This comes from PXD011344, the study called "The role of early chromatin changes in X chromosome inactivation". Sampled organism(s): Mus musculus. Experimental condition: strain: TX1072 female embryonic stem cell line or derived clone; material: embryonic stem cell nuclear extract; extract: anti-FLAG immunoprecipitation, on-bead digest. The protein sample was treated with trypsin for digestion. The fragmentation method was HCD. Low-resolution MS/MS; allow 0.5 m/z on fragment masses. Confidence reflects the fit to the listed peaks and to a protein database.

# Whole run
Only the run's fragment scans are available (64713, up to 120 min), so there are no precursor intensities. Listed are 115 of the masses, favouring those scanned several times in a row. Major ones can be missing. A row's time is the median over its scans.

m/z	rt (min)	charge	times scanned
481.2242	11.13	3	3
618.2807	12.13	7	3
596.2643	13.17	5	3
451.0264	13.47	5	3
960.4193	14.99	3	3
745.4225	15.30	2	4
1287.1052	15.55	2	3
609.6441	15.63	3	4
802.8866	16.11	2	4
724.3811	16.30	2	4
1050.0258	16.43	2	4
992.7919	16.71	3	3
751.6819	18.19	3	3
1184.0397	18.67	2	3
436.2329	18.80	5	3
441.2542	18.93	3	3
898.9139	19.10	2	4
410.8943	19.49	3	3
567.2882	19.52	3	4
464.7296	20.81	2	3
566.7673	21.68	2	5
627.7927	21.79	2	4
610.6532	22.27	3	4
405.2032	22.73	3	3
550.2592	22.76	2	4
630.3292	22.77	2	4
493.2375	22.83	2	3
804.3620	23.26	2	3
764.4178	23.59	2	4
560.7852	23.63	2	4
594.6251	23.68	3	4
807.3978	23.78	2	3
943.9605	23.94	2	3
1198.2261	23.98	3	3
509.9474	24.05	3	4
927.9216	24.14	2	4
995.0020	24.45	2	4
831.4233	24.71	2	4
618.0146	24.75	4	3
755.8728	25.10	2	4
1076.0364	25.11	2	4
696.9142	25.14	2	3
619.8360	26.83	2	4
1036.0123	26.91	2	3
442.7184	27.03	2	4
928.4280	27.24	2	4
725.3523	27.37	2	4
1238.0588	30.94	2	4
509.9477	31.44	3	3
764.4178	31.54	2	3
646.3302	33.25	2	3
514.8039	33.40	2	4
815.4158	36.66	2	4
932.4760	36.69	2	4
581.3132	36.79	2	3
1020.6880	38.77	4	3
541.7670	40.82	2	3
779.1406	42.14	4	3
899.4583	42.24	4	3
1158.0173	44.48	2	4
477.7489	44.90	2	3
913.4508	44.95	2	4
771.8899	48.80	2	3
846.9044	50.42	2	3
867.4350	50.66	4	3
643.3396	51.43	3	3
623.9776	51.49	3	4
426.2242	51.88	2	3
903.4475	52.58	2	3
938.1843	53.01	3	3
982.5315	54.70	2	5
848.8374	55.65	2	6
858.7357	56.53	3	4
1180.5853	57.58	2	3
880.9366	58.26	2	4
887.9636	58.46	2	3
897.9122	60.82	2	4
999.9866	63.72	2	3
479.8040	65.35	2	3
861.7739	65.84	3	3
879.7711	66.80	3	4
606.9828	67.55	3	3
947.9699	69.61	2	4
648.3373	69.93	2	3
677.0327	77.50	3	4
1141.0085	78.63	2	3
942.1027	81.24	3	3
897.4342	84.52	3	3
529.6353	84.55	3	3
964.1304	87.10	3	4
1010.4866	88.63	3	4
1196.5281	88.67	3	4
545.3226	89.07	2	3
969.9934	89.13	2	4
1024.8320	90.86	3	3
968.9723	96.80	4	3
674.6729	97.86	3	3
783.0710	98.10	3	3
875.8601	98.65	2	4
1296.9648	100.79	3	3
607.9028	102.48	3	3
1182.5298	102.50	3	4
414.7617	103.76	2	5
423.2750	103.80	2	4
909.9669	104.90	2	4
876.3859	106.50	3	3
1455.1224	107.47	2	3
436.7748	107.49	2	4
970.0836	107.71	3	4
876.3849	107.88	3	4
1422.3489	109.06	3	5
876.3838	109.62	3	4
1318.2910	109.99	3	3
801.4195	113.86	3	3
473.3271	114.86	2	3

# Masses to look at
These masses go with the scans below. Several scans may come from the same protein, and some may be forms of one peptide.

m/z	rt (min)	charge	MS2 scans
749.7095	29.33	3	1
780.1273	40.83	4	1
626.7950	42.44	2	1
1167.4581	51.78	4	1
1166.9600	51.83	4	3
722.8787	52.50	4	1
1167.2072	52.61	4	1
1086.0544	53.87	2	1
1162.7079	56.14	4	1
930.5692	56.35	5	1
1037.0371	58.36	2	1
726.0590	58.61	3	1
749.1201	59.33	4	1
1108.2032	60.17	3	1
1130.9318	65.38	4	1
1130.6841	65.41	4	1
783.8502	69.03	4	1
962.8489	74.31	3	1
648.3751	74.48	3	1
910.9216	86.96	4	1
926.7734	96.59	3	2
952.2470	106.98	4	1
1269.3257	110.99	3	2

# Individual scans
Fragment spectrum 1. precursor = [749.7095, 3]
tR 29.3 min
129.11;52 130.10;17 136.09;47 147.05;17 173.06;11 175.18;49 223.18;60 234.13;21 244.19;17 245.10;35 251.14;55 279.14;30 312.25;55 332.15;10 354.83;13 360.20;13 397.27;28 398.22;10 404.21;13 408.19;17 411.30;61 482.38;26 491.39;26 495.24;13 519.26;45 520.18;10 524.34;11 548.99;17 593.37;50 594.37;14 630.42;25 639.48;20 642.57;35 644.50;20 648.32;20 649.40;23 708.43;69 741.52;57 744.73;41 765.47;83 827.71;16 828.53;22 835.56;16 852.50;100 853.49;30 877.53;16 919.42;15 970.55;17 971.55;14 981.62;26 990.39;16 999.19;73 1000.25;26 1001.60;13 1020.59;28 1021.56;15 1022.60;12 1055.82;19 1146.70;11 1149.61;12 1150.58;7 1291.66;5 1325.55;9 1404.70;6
Putative IDs:
1) HISSSTELDKENAEIPVYSK [0.99]
Protein: Outer kinetochore KNL1 complex subunit KNL1 (Knl1, Q66JQ7)
Peak assignments:
- 147.05: y1
- 234.13: y2
- 397.27: y3
- 593.37: y5
- 835.56: y7
- 1020.59: y9
- 1149.61: y10
- 639.48: y11++
- 999.19: y18++
- 1055.82: y19++
- 251.14: b2
- 970.55: b9
- 129.11: y1-H2O
- 630.42: y11-H2O++
- 223.18: a2
- 136.09: imm Y
- 398.22: y3 isotope
- 594.37: y5 isotope
- 1021.56: y9 isotope
- 1150.58: y10 isotope

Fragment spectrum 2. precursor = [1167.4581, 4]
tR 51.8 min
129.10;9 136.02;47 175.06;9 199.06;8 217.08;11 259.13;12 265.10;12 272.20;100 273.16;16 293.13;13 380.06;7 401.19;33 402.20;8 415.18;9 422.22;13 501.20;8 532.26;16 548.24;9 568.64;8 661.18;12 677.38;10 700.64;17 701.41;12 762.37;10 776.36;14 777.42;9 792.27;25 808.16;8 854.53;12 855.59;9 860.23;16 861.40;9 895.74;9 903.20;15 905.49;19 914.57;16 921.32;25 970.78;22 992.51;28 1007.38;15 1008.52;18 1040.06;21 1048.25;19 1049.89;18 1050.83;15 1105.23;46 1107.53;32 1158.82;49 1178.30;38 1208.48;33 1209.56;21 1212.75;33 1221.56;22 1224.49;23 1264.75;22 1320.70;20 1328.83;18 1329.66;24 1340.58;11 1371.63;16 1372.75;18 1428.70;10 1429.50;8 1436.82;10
Putative IDs:
1) KNEEMEVM[Oxidation]EVEDEGRSGEESESESEYEEYTDSEDEMEPR at M+3 [0.50]
2) KNEEM[Oxidation]EVMEVEDEGRSGEESESESEYEEYTDSEDEMEPR at M+3 [0.45]
Protein: Microfibrillar-associated protein 1A (Mfap1a, C0HKD8)
Peak assignments (top candidate):
- 175.06: y1
- 272.20: y2
- 401.19: y3
- 532.26: y4
- 661.18: y5
- 776.36: y6
- 905.49: y7
- 992.51: y8
- 1107.53: y9
- 1208.48: y10
- 1371.63: y11
- 501.20: b4
- 1007.38: b8
- 568.64: b9++
- 1048.25: b18++
- 1328.83: b23++
- 1436.82: b25++
- 136.02: imm Y
- 402.20: y3 isotope
- 777.42: y6 isotope
- 1209.56: y10 isotope

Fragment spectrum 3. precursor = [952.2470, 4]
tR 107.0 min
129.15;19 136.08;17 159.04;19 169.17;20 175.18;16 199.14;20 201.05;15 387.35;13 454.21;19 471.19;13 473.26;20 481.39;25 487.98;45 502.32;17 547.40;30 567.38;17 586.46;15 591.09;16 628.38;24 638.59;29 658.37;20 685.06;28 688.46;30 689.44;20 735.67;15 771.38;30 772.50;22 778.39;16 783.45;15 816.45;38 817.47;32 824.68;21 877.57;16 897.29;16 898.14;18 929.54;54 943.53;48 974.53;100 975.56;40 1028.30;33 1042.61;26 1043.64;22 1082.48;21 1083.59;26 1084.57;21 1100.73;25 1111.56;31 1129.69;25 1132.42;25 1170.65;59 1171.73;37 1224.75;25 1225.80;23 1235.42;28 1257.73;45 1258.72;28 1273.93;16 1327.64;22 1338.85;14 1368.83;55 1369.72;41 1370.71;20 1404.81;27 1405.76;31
Putative IDs:
1) AMQAAGQIPATALLPTM[Oxidation]TPDGLAVTPTPVPVVGSQMTR at M+1 [0.85]
Protein: Splicing factor U2AF 65 kDa subunit (U2af2, P26369)
Peak assignments:
- 175.18: y1
- 778.39: y7
- 974.53: y9
- 487.98: y9++
- 1170.65: y11
- 1368.83: y13
- 685.06: y13++
- 735.67: y14++
- 473.26: b5
- 658.37: b7
- 771.38: b8
- 1111.56: b12
- 1224.75: b13
- 1338.85: y26-H2O++
- 1083.59: b22++ or a12
- 975.56: y9 isotope
- 1171.73: y11 isotope
- 1225.80: b13 isotope
- 1369.72: y13 isotope

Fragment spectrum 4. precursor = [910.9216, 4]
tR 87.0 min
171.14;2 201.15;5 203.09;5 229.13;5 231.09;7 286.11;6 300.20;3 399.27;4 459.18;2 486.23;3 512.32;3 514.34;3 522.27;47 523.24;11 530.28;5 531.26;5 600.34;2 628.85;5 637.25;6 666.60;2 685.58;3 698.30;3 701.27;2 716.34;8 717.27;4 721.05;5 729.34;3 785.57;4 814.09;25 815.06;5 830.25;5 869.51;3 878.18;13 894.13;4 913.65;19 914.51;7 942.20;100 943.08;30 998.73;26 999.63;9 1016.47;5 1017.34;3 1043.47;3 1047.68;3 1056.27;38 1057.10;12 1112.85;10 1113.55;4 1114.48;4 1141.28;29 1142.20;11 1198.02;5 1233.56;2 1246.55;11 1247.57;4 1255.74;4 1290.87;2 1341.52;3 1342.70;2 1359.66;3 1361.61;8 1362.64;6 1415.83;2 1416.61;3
Putative IDs:
1) TEPMAWNETADLGLDIGAQGEALGYRQDDPSYR at M+1 [0.55]
2) TEPMAWNETADLGLDIGAQ[Deamidated]GEALGYRQDDPSYR [0.30]
Protein: Catenin beta-1 (Ctnnb1, Q02248)
Peak assignments (top candidate):
- 522.27: y4
- 637.25: y5
- 600.34: y9++
- 814.09: y14++
- 878.18: y15++
- 913.65: y16++
- 942.20: y17++
- 998.73: y18++
- 1056.27: y19++
- 1112.85: y20++
- 1141.28: y21++
- 1290.87: y24++
- 231.09: b2
- 459.18: b4
- 530.28: b5
- 716.34: b6
- 830.25: b7
- 1246.55: b11
- 1359.66: b12
- 1416.61: b13
- 698.30: b6-H2O
- 1043.47: b9-NH3
- 1113.55: b10-H2O
- 1114.48: b10-NH3
- 203.09: a2
- 300.20: a3
- 523.24: y4 isotope
- 717.27: b6 isotope
- 1247.57: b11 isotope

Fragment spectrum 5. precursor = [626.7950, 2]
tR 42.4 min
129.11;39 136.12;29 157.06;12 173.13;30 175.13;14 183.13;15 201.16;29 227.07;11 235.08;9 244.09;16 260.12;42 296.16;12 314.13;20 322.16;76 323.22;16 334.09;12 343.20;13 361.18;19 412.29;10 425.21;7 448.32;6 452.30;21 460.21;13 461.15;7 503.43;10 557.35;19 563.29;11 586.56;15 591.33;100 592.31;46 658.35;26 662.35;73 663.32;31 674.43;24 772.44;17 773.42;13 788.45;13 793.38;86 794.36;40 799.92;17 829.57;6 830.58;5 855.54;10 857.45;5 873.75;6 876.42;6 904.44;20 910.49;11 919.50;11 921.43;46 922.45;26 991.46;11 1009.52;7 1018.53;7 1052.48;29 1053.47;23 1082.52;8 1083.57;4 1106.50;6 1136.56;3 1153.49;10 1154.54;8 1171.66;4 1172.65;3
Putative IDs:
1) VTMQMAPGDFR [0.99]
Protein: KN motif and ankyrin repeat domains 1 (Kank1, E9Q238)
Peak assignments:
- 175.13: y1
- 322.16: y2
- 591.33: y5
- 296.16: y5++
- 662.35: y6
- 793.38: y7
- 921.43: y8
- 1052.48: y9
- 1153.49: y10
- 201.16: b2
- 460.21: b4
- 157.06: y1-H2O
- 904.44: y8-NH3
- 1136.56: y10-NH3
- 183.13: b2-H2O
- 314.13: b3-H2O
- 173.13: a2
- 563.29: a5
- 788.45: a8
- 592.31: y5 isotope
- 663.32: y6 isotope
- 794.36: y7 isotope
- 922.45: y8 isotope
- 1053.47: y9 isotope
- 1154.54: y10 isotope

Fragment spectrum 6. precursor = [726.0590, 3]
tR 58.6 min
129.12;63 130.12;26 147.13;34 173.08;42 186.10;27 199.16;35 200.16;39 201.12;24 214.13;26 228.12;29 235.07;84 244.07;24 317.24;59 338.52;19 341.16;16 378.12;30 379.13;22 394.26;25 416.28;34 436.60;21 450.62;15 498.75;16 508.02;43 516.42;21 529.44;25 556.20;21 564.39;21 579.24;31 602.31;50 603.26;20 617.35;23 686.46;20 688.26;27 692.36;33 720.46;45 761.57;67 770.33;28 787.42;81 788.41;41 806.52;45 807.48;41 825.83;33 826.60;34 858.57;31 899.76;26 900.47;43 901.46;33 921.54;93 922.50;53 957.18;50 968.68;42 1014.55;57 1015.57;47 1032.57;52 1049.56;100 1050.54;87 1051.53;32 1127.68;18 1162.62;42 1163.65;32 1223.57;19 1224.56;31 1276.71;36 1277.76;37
Putative IDs:
1) TKESGVGQINIQDNYLVGLK [0.99]
Protein: KN motif and ankyrin repeat domains 1 (Kank1, E9Q238)
Peak assignments:
- 147.13: y1
- 317.24: y3
- 416.28: y4
- 529.44: y5
- 692.36: y6
- 806.52: y7
- 921.54: y8
- 1049.56: y9
- 1162.62: y10
- 1276.71: y11
- 602.31: b6
- 787.42: b8
- 394.26: b8++
- 900.47: b9
- 450.62: b9++
- 1014.55: b10
- 508.02: b10++
- 1127.68: b11
- 564.39: b11++
- 129.12: y1-H2O
- 341.16: b3-H2O
- 770.33: b8-NH3
- 498.75: b10-H2O++
- 720.46: parent-H2O+++
- 603.26: b6 isotope
- 788.41: b8 isotope
- 922.50: y8 isotope
- 1163.65: y10 isotope

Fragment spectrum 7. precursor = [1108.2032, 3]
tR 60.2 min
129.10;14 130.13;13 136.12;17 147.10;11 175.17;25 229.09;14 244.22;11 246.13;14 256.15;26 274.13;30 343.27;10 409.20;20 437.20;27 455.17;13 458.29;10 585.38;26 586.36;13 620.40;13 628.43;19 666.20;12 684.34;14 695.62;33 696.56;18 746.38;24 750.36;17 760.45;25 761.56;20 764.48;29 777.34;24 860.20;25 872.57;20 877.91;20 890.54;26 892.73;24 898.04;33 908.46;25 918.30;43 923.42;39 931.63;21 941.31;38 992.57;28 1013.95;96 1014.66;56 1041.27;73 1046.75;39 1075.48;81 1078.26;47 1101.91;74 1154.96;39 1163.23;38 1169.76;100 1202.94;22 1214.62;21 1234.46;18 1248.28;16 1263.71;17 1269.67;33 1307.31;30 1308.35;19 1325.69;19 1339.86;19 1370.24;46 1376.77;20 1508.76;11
Putative IDs:
1) DSAYFSDNDSEPDKKPEEVPGTSANALVLVK [0.90]
Protein: Serine/threonine-protein kinase LMTK2 (Lmtk2, Q3TYD6)
Peak assignments:
- 147.10: y1
- 458.29: y4
- 1169.76: y12
- 1046.75: y20++
- 1370.24: y26++
- 1041.27: y29+++
- 274.13: b3
- 437.20: b4
- 1376.77: b26++
- 918.30: b26+++
- 129.10: y1-H2O
- 229.09: y2-NH3
- 931.63: y18-H2O++
- 256.15: b3-H2O
- 175.17: a2
- 409.20: a4
- 246.13: y2 or a3
- 1154.96: y22++ or b21++
- 136.12: imm Y

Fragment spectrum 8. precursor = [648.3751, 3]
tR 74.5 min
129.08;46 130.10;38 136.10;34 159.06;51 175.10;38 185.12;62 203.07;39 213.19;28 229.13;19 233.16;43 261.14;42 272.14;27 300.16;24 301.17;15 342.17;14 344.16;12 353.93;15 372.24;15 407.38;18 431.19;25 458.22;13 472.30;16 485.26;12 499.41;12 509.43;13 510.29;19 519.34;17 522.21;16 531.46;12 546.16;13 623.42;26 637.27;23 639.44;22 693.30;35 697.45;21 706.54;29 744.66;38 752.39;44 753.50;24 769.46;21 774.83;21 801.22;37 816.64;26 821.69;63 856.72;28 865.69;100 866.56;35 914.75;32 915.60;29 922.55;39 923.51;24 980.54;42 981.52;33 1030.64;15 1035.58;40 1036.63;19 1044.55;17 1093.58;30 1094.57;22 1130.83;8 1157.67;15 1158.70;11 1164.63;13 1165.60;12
Putative IDs:
1) LVELEQSILEKESAILK at M+1 [0.55]
Protein: Kinesin-like protein KIF20B (Kif20b, Q80WE4), if the peptide is right
Peak assignments:
- 531.46: y5
- 1030.64: y9
- 744.66: y13++
- 801.22: y14++
- 865.69: y15++
- 914.75: y16++
- 213.19: b2
- 342.17: b3
- 706.54: b12++
- 129.08: y1-H2O
- 697.45: b12-H2O++
- 185.12: a2

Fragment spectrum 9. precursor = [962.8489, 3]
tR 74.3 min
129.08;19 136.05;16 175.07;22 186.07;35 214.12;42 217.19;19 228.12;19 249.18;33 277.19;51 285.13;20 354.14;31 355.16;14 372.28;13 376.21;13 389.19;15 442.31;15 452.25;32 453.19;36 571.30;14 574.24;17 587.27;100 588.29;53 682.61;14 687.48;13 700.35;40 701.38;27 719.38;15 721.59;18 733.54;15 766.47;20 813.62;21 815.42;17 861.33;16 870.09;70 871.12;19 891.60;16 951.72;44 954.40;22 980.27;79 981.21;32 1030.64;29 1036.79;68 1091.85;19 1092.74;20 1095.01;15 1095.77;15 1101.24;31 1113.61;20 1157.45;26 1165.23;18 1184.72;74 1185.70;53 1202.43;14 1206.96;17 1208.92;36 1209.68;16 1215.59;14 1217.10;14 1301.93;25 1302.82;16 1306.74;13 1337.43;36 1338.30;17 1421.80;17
Putative IDs:
1) NVASVCLQIGYPTVASVPHSIINGYKR [0.99]
Protein: Large ribosomal subunit protein uL10 (Rplp0, P14869)
Peak assignments:
- 175.07: y1
- 1184.72: y10
- 721.59: y13++
- 870.09: y16++
- 951.72: y17++
- 980.27: y18++
- 1036.79: y19++
- 1157.45: y21++
- 1208.92: y22++
- 1301.93: y24++
- 1337.43: y25++
- 214.12: b2
- 285.13: b3
- 372.28: b4
- 574.24: b6
- 687.48: b7
- 815.42: b8
- 354.14: b4-H2O
- 453.19: b5-H2O
- 891.60: b18-H2O++
- 186.07: a2
- 136.05: imm Y
- 1185.70: y10 isotope

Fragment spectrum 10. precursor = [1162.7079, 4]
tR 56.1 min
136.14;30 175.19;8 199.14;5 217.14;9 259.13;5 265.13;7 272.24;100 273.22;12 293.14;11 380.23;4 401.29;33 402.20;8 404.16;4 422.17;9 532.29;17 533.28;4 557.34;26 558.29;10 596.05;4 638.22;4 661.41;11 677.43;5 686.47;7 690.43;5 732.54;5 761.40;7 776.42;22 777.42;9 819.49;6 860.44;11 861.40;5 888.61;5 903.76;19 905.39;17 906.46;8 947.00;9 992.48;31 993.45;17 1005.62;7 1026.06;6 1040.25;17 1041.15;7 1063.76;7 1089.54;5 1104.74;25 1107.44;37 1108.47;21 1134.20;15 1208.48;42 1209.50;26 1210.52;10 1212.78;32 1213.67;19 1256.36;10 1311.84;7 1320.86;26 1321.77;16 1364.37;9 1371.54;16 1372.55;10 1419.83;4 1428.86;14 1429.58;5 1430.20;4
Putative IDs:
1) KNEEMEVMEVEDEGRSGEESESESEYEEYTDSEDEMEPR [0.99]
Protein: Microfibrillar-associated protein 1A (Mfap1a, C0HKD8)
Peak assignments:
- 175.19: y1
- 272.24: y2
- 401.29: y3
- 532.29: y4
- 661.41: y5
- 776.42: y6
- 905.39: y7
- 992.48: y8
- 1107.44: y9
- 1208.48: y10
- 1371.54: y11
- 686.47: y11++
- 761.40: b6
- 860.44: b7
- 732.54: b12++
- 947.00: b16++
- 1040.25: b18++
- 1104.74: b19++
- 1212.78: b21++
- 1256.36: b22++
- 1320.86: b23++
- 1364.37: b24++
- 1428.86: b25++
- 1089.54: y9-H2O
- 903.76: b15++ or b24-H2O+++
- 136.14: imm Y
- 402.20: y3 isotope
- 533.28: y4 isotope
- 777.42: y6 isotope
- 861.40: b7 isotope
- 906.46: y7 isotope
- 993.45: y8 isotope
- 1108.47: y9 isotope
- 1209.50: y10 isotope
- 1372.55: y11 isotope

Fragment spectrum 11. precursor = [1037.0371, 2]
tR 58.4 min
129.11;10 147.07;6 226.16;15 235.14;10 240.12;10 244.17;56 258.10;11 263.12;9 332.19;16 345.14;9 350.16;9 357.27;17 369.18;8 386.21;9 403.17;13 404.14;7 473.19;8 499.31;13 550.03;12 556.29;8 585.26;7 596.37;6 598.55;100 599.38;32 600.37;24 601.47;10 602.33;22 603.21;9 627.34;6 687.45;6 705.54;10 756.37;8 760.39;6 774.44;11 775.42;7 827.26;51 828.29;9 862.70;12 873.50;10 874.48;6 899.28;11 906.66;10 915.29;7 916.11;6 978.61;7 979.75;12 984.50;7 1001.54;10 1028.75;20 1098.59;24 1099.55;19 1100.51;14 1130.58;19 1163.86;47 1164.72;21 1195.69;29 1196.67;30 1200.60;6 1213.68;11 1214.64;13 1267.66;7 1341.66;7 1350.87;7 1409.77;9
Putative IDs:
1) DFSAPTLEDHFNKTILPK [0.99]
Protein: Microfibrillar-associated protein 1A (Mfap1a, C0HKD8)
Peak assignments:
- 147.07: y1
- 244.17: y2
- 357.27: y3
- 1341.66: y11
- 827.26: y14++
- 862.70: y15++
- 979.75: y17++
- 263.12: b2
- 350.16: b3
- 129.11: y1-H2O
- 226.16: y2-H2O
- 1195.69: y10-NH3
- 332.19: b3-H2O
- 403.17: b4-H2O
- 235.14: a2

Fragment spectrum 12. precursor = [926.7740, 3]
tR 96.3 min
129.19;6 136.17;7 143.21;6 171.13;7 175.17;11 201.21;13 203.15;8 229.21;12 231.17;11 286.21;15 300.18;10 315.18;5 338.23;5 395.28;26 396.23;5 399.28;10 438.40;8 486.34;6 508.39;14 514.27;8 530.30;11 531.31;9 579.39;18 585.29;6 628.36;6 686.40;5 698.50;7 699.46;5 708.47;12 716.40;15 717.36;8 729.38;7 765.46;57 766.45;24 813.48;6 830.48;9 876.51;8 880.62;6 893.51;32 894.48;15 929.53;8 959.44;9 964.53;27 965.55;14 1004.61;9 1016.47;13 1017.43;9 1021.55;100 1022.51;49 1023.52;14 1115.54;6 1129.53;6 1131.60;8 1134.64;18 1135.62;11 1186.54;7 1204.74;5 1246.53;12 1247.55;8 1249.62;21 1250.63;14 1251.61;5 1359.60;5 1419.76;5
Putative IDs:
1) TEPMAWNETADLGLDIGAQGEALGYR [0.99]
Protein: Catenin beta-1 (Ctnnb1, Q02248)
Peak assignments:
- 175.17: y1
- 338.23: y2
- 395.28: y3
- 508.39: y4
- 579.39: y5
- 708.47: y6
- 765.46: y7
- 893.51: y8
- 964.53: y9
- 1021.55: y10
- 1134.64: y11
- 1249.62: y12
- 1419.76: y14
- 231.17: b2
- 530.30: b5
- 716.40: b6
- 830.48: b7
- 959.44: b8
- 1131.60: b10
- 1246.53: b11
- 1359.60: b12
- 876.51: y8-NH3
- 1004.61: y10-NH3
- 698.50: b6-H2O
- 813.48: b7-NH3
- 203.15: a2
- 300.18: a3
- 136.17: imm Y
- 396.23: y3 isotope
- 717.36: b6 isotope
- 766.45: y7 isotope
- 894.48: y8 isotope
- 965.55: y9 isotope
- 1022.51: y10 isotope
- 1135.62: y11 isotope
- 1247.55: b11 isotope
- 1250.63: y12 isotope

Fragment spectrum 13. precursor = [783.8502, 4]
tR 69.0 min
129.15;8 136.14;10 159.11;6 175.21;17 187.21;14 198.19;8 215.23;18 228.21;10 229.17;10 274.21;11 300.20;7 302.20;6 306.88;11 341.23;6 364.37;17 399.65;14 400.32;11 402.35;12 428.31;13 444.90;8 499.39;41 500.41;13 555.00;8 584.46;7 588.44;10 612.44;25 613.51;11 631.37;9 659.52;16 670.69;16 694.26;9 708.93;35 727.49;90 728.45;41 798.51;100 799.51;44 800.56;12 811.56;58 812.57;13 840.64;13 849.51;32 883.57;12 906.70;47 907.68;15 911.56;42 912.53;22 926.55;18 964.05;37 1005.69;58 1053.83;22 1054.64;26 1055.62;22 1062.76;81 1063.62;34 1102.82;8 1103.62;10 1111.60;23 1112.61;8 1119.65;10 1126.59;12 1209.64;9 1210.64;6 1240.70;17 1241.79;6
Putative IDs: no confident match

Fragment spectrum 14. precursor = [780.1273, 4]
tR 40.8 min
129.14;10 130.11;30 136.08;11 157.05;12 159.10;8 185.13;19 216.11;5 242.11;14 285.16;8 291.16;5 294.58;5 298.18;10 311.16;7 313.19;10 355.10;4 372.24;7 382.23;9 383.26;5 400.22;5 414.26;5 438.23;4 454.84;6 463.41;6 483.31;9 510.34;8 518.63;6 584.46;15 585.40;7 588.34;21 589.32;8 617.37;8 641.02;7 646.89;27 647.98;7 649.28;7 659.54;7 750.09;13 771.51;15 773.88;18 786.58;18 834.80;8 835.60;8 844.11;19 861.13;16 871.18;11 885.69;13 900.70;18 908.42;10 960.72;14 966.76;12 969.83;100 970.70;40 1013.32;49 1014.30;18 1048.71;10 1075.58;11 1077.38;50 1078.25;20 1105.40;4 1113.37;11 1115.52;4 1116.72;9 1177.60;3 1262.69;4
Putative IDs: unassigned

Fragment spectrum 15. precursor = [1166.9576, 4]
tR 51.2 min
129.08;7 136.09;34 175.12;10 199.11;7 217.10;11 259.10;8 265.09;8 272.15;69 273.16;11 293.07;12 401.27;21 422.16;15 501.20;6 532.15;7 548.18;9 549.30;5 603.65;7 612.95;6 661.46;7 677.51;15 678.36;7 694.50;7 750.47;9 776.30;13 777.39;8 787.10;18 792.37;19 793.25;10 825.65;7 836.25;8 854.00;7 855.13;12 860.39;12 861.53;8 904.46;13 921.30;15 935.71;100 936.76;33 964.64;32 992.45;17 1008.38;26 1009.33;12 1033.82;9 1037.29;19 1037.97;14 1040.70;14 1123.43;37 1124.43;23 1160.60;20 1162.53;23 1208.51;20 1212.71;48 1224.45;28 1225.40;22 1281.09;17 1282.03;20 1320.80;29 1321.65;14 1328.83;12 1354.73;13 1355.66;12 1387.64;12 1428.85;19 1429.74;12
Putative IDs:
1) KNEEMEVMEVEDEGRSGEESESESEYEEYTDSEDEM[Oxidation]EPR at M+1 [0.95]
2) KN[Deamidated]EEMEVMEVEDEGRSGEESESESEYEEYTDSEDEM[Oxidation]EPR [0.05]
Protein: Microfibrillar-associated protein 1A (Mfap1a, C0HKD8)
Peak assignments (top candidate):
- 175.12: y1
- 272.15: y2
- 401.27: y3
- 548.18: y4
- 792.37: y6
- 921.30: y7
- 1008.38: y8
- 1123.43: y9
- 1224.45: y10
- 612.95: y10++
- 1387.64: y11
- 694.50: y11++
- 501.20: b4
- 860.39: b7
- 825.65: b14++
- 1212.71: b21++
- 1320.80: b23++
- 1428.85: b25++
- 1162.53: parent-H2O++++
- 136.09: imm Y
- 793.25: y6 isotope
- 861.53: b7 isotope
- 1009.33: y8 isotope
- 1124.43: y9 isotope
- 1225.40: y10 isotope

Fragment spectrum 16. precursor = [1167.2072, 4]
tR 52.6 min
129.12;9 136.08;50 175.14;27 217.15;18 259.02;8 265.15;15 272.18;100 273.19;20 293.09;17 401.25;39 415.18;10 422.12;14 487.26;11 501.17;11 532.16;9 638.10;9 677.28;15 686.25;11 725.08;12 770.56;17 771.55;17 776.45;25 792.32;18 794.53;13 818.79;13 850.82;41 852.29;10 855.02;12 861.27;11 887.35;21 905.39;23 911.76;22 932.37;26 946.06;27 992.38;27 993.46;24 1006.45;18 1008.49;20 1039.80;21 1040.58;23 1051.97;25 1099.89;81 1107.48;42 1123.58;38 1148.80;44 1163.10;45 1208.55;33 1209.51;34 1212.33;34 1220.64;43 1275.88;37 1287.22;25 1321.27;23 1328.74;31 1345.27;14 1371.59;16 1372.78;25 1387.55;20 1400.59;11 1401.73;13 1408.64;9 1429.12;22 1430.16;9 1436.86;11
Putative IDs:
1) KNEEMEVM[Oxidation]EVEDEGRSGEESESESEYEEYTDSEDEMEPR at M+2 [0.50]
2) KNEEM[Oxidation]EVMEVEDEGRSGEESESESEYEEYTDSEDEMEPR at M+2 [0.25]
3) KN[Deamidated]EEM[Oxidation]EVMEVEDEGRSGEESESESEYEEYTDSEDEMEPR at M+1 [0.10]
Protein: Microfibrillar-associated protein 1A (Mfap1a, C0HKD8)
Peak assignments (top candidate):
- 175.14: y1
- 272.18: y2
- 401.25: y3
- 532.16: y4
- 776.45: y6
- 905.39: y7
- 992.38: y8
- 1107.48: y9
- 1208.55: y10
- 1371.59: y11
- 501.17: b4
- 911.76: b15++
- 1220.64: b21++
- 1328.74: b23++
- 1436.86: b25++
- 887.35: y7-H2O
- 136.08: imm Y

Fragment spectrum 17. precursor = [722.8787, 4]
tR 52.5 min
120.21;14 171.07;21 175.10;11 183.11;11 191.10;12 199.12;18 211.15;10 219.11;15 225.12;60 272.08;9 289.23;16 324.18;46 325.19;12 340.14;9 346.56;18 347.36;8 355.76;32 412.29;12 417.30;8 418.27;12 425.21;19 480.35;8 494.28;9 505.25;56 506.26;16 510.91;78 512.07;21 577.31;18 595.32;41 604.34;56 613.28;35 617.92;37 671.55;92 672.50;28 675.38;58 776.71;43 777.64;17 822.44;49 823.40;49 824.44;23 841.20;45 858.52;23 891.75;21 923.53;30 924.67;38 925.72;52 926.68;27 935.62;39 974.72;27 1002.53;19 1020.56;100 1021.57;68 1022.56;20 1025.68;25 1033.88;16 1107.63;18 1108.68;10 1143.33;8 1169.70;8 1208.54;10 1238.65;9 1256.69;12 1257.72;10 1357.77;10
Putative IDs:
1) SHVTSTPIPRPPAPLETSPTFAVSENR [0.99]
Protein: KN motif and ankyrin repeat domains 1 (Kank1, E9Q238)
Peak assignments:
- 175.10: y1
- 289.23: y2
- 418.27: y3
- 505.25: y4
- 604.34: y5
- 675.38: y6
- 822.44: y7
- 923.53: y8
- 1020.56: y9
- 510.91: y9++
- 1208.54: y11
- 858.52: y16++
- 225.12: b2
- 324.18: b3
- 425.21: b4
- 613.28: b6
- 355.76: b7++
- 412.29: b8++
- 671.55: b13++
- 480.35: b14+++
- 776.71: b15++
- 841.20: b16++
- 891.75: b17++
- 1143.33: b22++
- 1357.77: b26++
- 272.08: y2-NH3
- 1002.53: y9-H2O
- 494.28: b5-H2O
- 595.32: b6-H2O
- 974.72: b19-H2O++
- 1033.88: y19++ or b20++
- 1107.63: y10 or b21++
- 120.21: imm F
- 506.26: y4 isotope
- 1021.57: y9 isotope

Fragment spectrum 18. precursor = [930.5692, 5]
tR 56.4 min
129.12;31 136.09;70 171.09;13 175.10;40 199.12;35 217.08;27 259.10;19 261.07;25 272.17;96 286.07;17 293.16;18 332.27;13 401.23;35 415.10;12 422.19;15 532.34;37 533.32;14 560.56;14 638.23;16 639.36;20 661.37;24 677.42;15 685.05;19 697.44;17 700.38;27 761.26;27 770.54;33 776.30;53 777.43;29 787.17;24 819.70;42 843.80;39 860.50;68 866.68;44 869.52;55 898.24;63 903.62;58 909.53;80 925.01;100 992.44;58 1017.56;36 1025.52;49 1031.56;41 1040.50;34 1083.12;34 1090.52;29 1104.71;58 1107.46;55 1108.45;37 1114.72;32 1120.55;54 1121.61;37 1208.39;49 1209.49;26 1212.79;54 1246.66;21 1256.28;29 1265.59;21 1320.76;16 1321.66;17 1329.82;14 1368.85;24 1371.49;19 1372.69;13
Putative IDs:
1) KNEEMEVMEVEDEGRSGEESESESEYEEYTDSEDEMEPR at M+1 [0.99]
Protein: Microfibrillar-associated protein 1A (Mfap1a, C0HKD8)
Peak assignments:
- 175.10: y1
- 272.17: y2
- 401.23: y3
- 532.34: y4
- 661.37: y5
- 776.30: y6
- 992.44: y8
- 1107.46: y9
- 1208.39: y10
- 1371.49: y11
- 761.26: b6
- 860.50: b7
- 1120.55: b9
- 903.62: b15++
- 1104.71: b19++
- 1212.79: b21++
- 1256.28: b22++
- 1320.76: b23++
- 1090.52: y9-NH3
- 136.09: imm Y
- 533.32: y4 isotope
- 777.43: y6 isotope
- 1108.45: y9 isotope
- 1121.61: b9 isotope
- 1209.49: y10 isotope
- 1372.69: y11 isotope

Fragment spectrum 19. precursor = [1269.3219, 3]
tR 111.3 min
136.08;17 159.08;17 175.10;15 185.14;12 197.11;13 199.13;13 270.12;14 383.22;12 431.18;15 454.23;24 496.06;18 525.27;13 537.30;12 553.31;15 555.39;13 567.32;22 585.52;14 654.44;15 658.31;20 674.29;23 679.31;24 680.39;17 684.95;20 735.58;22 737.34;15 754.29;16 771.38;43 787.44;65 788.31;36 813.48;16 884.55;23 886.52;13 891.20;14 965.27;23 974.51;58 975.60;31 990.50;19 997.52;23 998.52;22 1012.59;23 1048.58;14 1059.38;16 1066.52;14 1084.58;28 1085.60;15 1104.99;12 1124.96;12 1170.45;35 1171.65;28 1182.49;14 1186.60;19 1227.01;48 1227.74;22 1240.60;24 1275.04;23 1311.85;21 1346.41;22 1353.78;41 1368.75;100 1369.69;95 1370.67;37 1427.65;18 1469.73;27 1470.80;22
Putative IDs:
1) AM[Oxidation]QAAGQIPATALLPTMTPDGLAVTPTPVPVVGSQMTR at M+1 [0.25]
2) AM[Oxidation]QAAGQIPATALLPTMTPDGLAVTPTPVPVVGSQMTR[Deamidated] [0.15]
Protein: Splicing factor U2AF 65 kDa subunit (U2af2, P26369), if the peptide is right
Peak assignments (top candidate):
- 175.10: y1
- 679.31: y6
- 974.51: y9
- 537.30: y10++
- 1170.45: y11
- 1368.75: y13
- 684.95: y13++
- 1469.73: y14
- 735.58: y14++
- 1227.01: y24++
- 674.29: b7
- 787.44: b8
- 884.55: b9
- 1240.60: b13
- 1353.78: b14
- 788.31: b8 isotope
- 975.60: y9 isotope
- 1369.69: y13 isotope
- 1470.80: y14 isotope

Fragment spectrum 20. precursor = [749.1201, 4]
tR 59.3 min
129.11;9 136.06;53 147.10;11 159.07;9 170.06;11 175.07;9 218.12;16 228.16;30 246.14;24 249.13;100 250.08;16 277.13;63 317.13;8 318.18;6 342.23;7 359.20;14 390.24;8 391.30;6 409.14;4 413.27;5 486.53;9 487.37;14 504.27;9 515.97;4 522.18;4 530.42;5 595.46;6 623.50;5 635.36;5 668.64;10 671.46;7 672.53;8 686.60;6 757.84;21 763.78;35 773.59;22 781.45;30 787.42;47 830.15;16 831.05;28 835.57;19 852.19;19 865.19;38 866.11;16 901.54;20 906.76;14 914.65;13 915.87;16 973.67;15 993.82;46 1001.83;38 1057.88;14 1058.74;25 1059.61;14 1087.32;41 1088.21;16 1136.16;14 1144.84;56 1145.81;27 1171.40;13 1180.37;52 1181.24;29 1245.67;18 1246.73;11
Putative IDs:
1) YIINMADGNGNTALHYSVSHSNFQIVK [0.99]
Protein: KN motif and ankyrin repeat domains 1 (Kank1, E9Q238)
Peak assignments:
- 147.10: y1
- 246.14: y2
- 359.20: y3
- 487.37: y4
- 835.57: y7
- 530.42: y9++
- 623.50: y11++
- 773.59: y13++
- 515.97: y13+++
- 830.15: y14++
- 865.19: y15++
- 915.87: y16++
- 1001.83: y18++
- 1058.74: y19++
- 1087.32: y20++
- 1144.84: y21++
- 763.78: y21+++
- 277.13: b2
- 390.24: b3
- 504.27: b4
- 635.36: b5
- 668.64: b13++
- 129.11: y1-H2O
- 228.16: y2-H2O
- 342.23: y3-NH3
- 249.13: a2
- 787.42: y22+++ or b22+++
- 1180.37: y22++ or b22++
- 1245.67: y11 or y23++
- 136.06: imm Y

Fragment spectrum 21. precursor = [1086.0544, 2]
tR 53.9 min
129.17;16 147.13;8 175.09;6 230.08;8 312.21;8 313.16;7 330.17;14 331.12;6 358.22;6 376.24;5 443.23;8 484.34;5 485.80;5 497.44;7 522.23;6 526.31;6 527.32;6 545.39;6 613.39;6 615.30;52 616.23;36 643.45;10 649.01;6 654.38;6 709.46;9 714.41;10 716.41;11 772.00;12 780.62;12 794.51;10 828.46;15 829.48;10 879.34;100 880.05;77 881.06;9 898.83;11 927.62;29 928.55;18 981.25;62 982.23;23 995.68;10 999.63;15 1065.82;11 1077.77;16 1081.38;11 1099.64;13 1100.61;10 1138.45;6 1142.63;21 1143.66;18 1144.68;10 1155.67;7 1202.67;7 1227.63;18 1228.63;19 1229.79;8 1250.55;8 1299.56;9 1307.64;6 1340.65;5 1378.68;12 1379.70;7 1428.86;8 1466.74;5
Putative IDs:
1) NSQLTAESIQTAVNVPAANSR [0.99]
Protein: Outer kinetochore KNL1 complex subunit KNL1 (Knl1, Q66JQ7)
Peak assignments:
- 175.09: y1
- 376.24: y3
- 714.41: y7
- 828.46: y8
- 927.62: y9
- 1099.64: y11
- 1227.63: y12
- 1340.65: y13
- 330.17: b3
- 443.23: b4
- 358.22: y3-H2O
- 312.21: b3-H2O
- 526.31: b5-H2O
- 527.32: b5-NH3
- 1155.67: b11-H2O
- 716.41: a7
- 615.30: y6 or b6
- 829.48: y8 isotope
- 928.55: y9 isotope
- 1100.61: y11 isotope

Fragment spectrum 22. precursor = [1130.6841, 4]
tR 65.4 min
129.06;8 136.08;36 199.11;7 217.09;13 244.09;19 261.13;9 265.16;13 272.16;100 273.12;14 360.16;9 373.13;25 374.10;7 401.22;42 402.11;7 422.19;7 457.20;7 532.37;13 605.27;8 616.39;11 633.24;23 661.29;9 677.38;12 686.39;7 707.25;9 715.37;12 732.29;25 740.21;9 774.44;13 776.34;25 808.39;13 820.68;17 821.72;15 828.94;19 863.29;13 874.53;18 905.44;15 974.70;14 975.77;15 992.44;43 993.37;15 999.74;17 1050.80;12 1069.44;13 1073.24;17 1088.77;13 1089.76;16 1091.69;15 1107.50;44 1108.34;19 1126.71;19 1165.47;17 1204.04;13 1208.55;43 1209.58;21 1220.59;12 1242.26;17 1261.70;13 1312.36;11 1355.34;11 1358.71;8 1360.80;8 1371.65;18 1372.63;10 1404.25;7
Relative to scan 10, this peptide measures about 128.10 Da lighter. Recurring here: that scan's y4, y5, y6, y7, y9, y10, y11 and y11++. Shifted by that mass: that scan's b6 to 633.24 (b5 here), b7 to 732.29 (b6 here).
Putative IDs:
1) NEEMEVMEVEDEGRSGEESESESEYEEYTDSEDEMEPR [0.99]
Protein: Microfibrillar-associated protein 1A (Mfap1a, C0HKD8)
Peak assignments:
- 272.16: y2
- 401.22: y3
- 532.37: y4
- 661.29: y5
- 776.34: y6
- 905.44: y7
- 1107.50: y9
- 1208.55: y10
- 1371.65: y11
- 686.39: y11++
- 1069.44: y17++
- 244.09: b2
- 373.13: b3
- 633.24: b5
- 732.29: b6
- 863.29: b7
- 1220.59: b10
- 715.37: b6-NH3
- 992.44: y8 or b8
- 136.08: imm Y
- 374.10: b3 isotope
- 402.11: y3 isotope
- 1108.34: y9 isotope
- 1209.58: y10 isotope
- 1372.63: y11 isotope

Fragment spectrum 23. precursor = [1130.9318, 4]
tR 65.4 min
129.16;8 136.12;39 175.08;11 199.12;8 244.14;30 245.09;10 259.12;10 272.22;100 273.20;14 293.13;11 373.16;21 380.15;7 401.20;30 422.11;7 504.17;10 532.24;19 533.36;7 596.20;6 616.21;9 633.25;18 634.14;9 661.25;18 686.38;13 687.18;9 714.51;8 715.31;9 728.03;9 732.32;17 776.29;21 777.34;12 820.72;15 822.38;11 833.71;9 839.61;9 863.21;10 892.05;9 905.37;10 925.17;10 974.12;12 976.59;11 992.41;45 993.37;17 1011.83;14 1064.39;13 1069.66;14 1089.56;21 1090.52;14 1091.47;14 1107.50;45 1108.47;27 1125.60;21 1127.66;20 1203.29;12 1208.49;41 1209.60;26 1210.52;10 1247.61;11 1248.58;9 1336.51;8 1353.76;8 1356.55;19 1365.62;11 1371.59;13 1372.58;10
Putative IDs:
1) NEEMEVMEVEDEGRSGEESESESEYEEYTDSEDEMEPR at M+1 [0.99]
Protein: Microfibrillar-associated protein 1A (Mfap1a, C0HKD8)
Peak assignments:
- 175.08: y1
- 272.22: y2
- 401.20: y3
- 532.24: y4
- 661.25: y5
- 776.29: y6
- 905.37: y7
- 1107.50: y9
- 1208.49: y10
- 1371.59: y11
- 686.38: y11++
- 1069.66: y17++
- 244.14: b2
- 373.16: b3
- 504.17: b4
- 633.25: b5
- 732.32: b6
- 863.21: b7
- 1091.47: b9
- 839.61: b14++
- 616.21: b5-NH3
- 715.31: b6-NH3
- 1247.61: b22-H2O++
- 992.41: y8 or b8
- 136.12: imm Y
- 533.36: y4 isotope
- 634.14: b5 isotope
- 777.34: y6 isotope
- 1108.47: y9 isotope
- 1209.60: y10 isotope
- 1372.58: y11 isotope

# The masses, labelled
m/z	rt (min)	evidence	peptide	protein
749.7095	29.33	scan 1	HISSSTELDKENAEIPVYSK	Knl1
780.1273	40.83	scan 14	no label	-
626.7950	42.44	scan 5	VTMQMAPGDFR	Kank1
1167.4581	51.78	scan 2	KNEEMEVM[Oxidation]EVEDEGRSGEESESESEYEEYTDSEDEMEPR at M+3 (site uncertain)	Mfap1a
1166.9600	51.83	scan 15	KNEEMEVMEVEDEGRSGEESESESEYEEYTDSEDEM[Oxidation]EPR at M+1	Mfap1a
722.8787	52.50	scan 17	SHVTSTPIPRPPAPLETSPTFAVSENR	Kank1
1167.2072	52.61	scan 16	KNEEMEVM[Oxidation]EVEDEGRSGEESESESEYEEYTDSEDEMEPR at M+2 (modification uncertain)	Mfap1a
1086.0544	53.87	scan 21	NSQLTAESIQTAVNVPAANSR	Knl1
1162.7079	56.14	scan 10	KNEEMEVMEVEDEGRSGEESESESEYEEYTDSEDEMEPR	Mfap1a
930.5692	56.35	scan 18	KNEEMEVMEVEDEGRSGEESESESEYEEYTDSEDEMEPR at M+1	Mfap1a
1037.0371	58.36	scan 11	DFSAPTLEDHFNKTILPK	Mfap1a
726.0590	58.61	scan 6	TKESGVGQINIQDNYLVGLK	Kank1
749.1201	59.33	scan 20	YIINMADGNGNTALHYSVSHSNFQIVK	Kank1
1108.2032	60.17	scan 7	DSAYFSDNDSEPDKKPEEVPGTSANALVLVK	Lmtk2
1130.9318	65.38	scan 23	NEEMEVMEVEDEGRSGEESESESEYEEYTDSEDEMEPR at M+1	Mfap1a
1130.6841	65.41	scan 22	NEEMEVMEVEDEGRSGEESESESEYEEYTDSEDEMEPR	Mfap1a
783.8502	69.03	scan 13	no label	-
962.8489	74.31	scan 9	NVASVCLQIGYPTVASVPHSIINGYKR	Rplp0
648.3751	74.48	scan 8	LVELEQSILEKESAILK at M+1 (uncertain)	Kif20b, if the peptide is right
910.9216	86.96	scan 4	TEPMAWNETADLGLDIGAQGEALGYRQDDPSYR at M+1 (uncertain)	Ctnnb1
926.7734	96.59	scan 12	TEPMAWNETADLGLDIGAQGEALGYR	Ctnnb1
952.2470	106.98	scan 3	AMQAAGQIPATALLPTM[Oxidation]TPDGLAVTPTPVPVVGSQMTR at M+1	U2af2
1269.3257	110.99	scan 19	AM[Oxidation]QAAGQIPATALLPTMTPDGLAVTPTPVPVVGSQMTR at M+1 (only a guess)	U2af2, if the peptide is right

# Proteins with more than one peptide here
- Scans 1 and 21: 2 peptides of Outer kinetochore KNL1 complex subunit KNL1 (Knl1, Q66JQ7). These scans cover residues 205-224 and 662-682 of its 2119 residues.
- Scans 2, 10, 11, 15, 16, 18, 22 and 23: 3 peptides of Microfibrillar-associated protein 1A (Mfap1a, C0HKD8). These scans cover residues 160-198 and 359-376 of its 439 residues.
- Scans 4 and 12: 2 peptides of Catenin beta-1 (Ctnnb1, Q02248). These scans cover residues 685-717 of its 781 residues.
- Scans 5, 6, 17 and 20: 4 peptides of KN motif and ankyrin repeat domains 1 (Kank1, E9Q238). These scans cover residues 111-137, 170-180, 761-780 and 1161-1187 of its 1360 residues.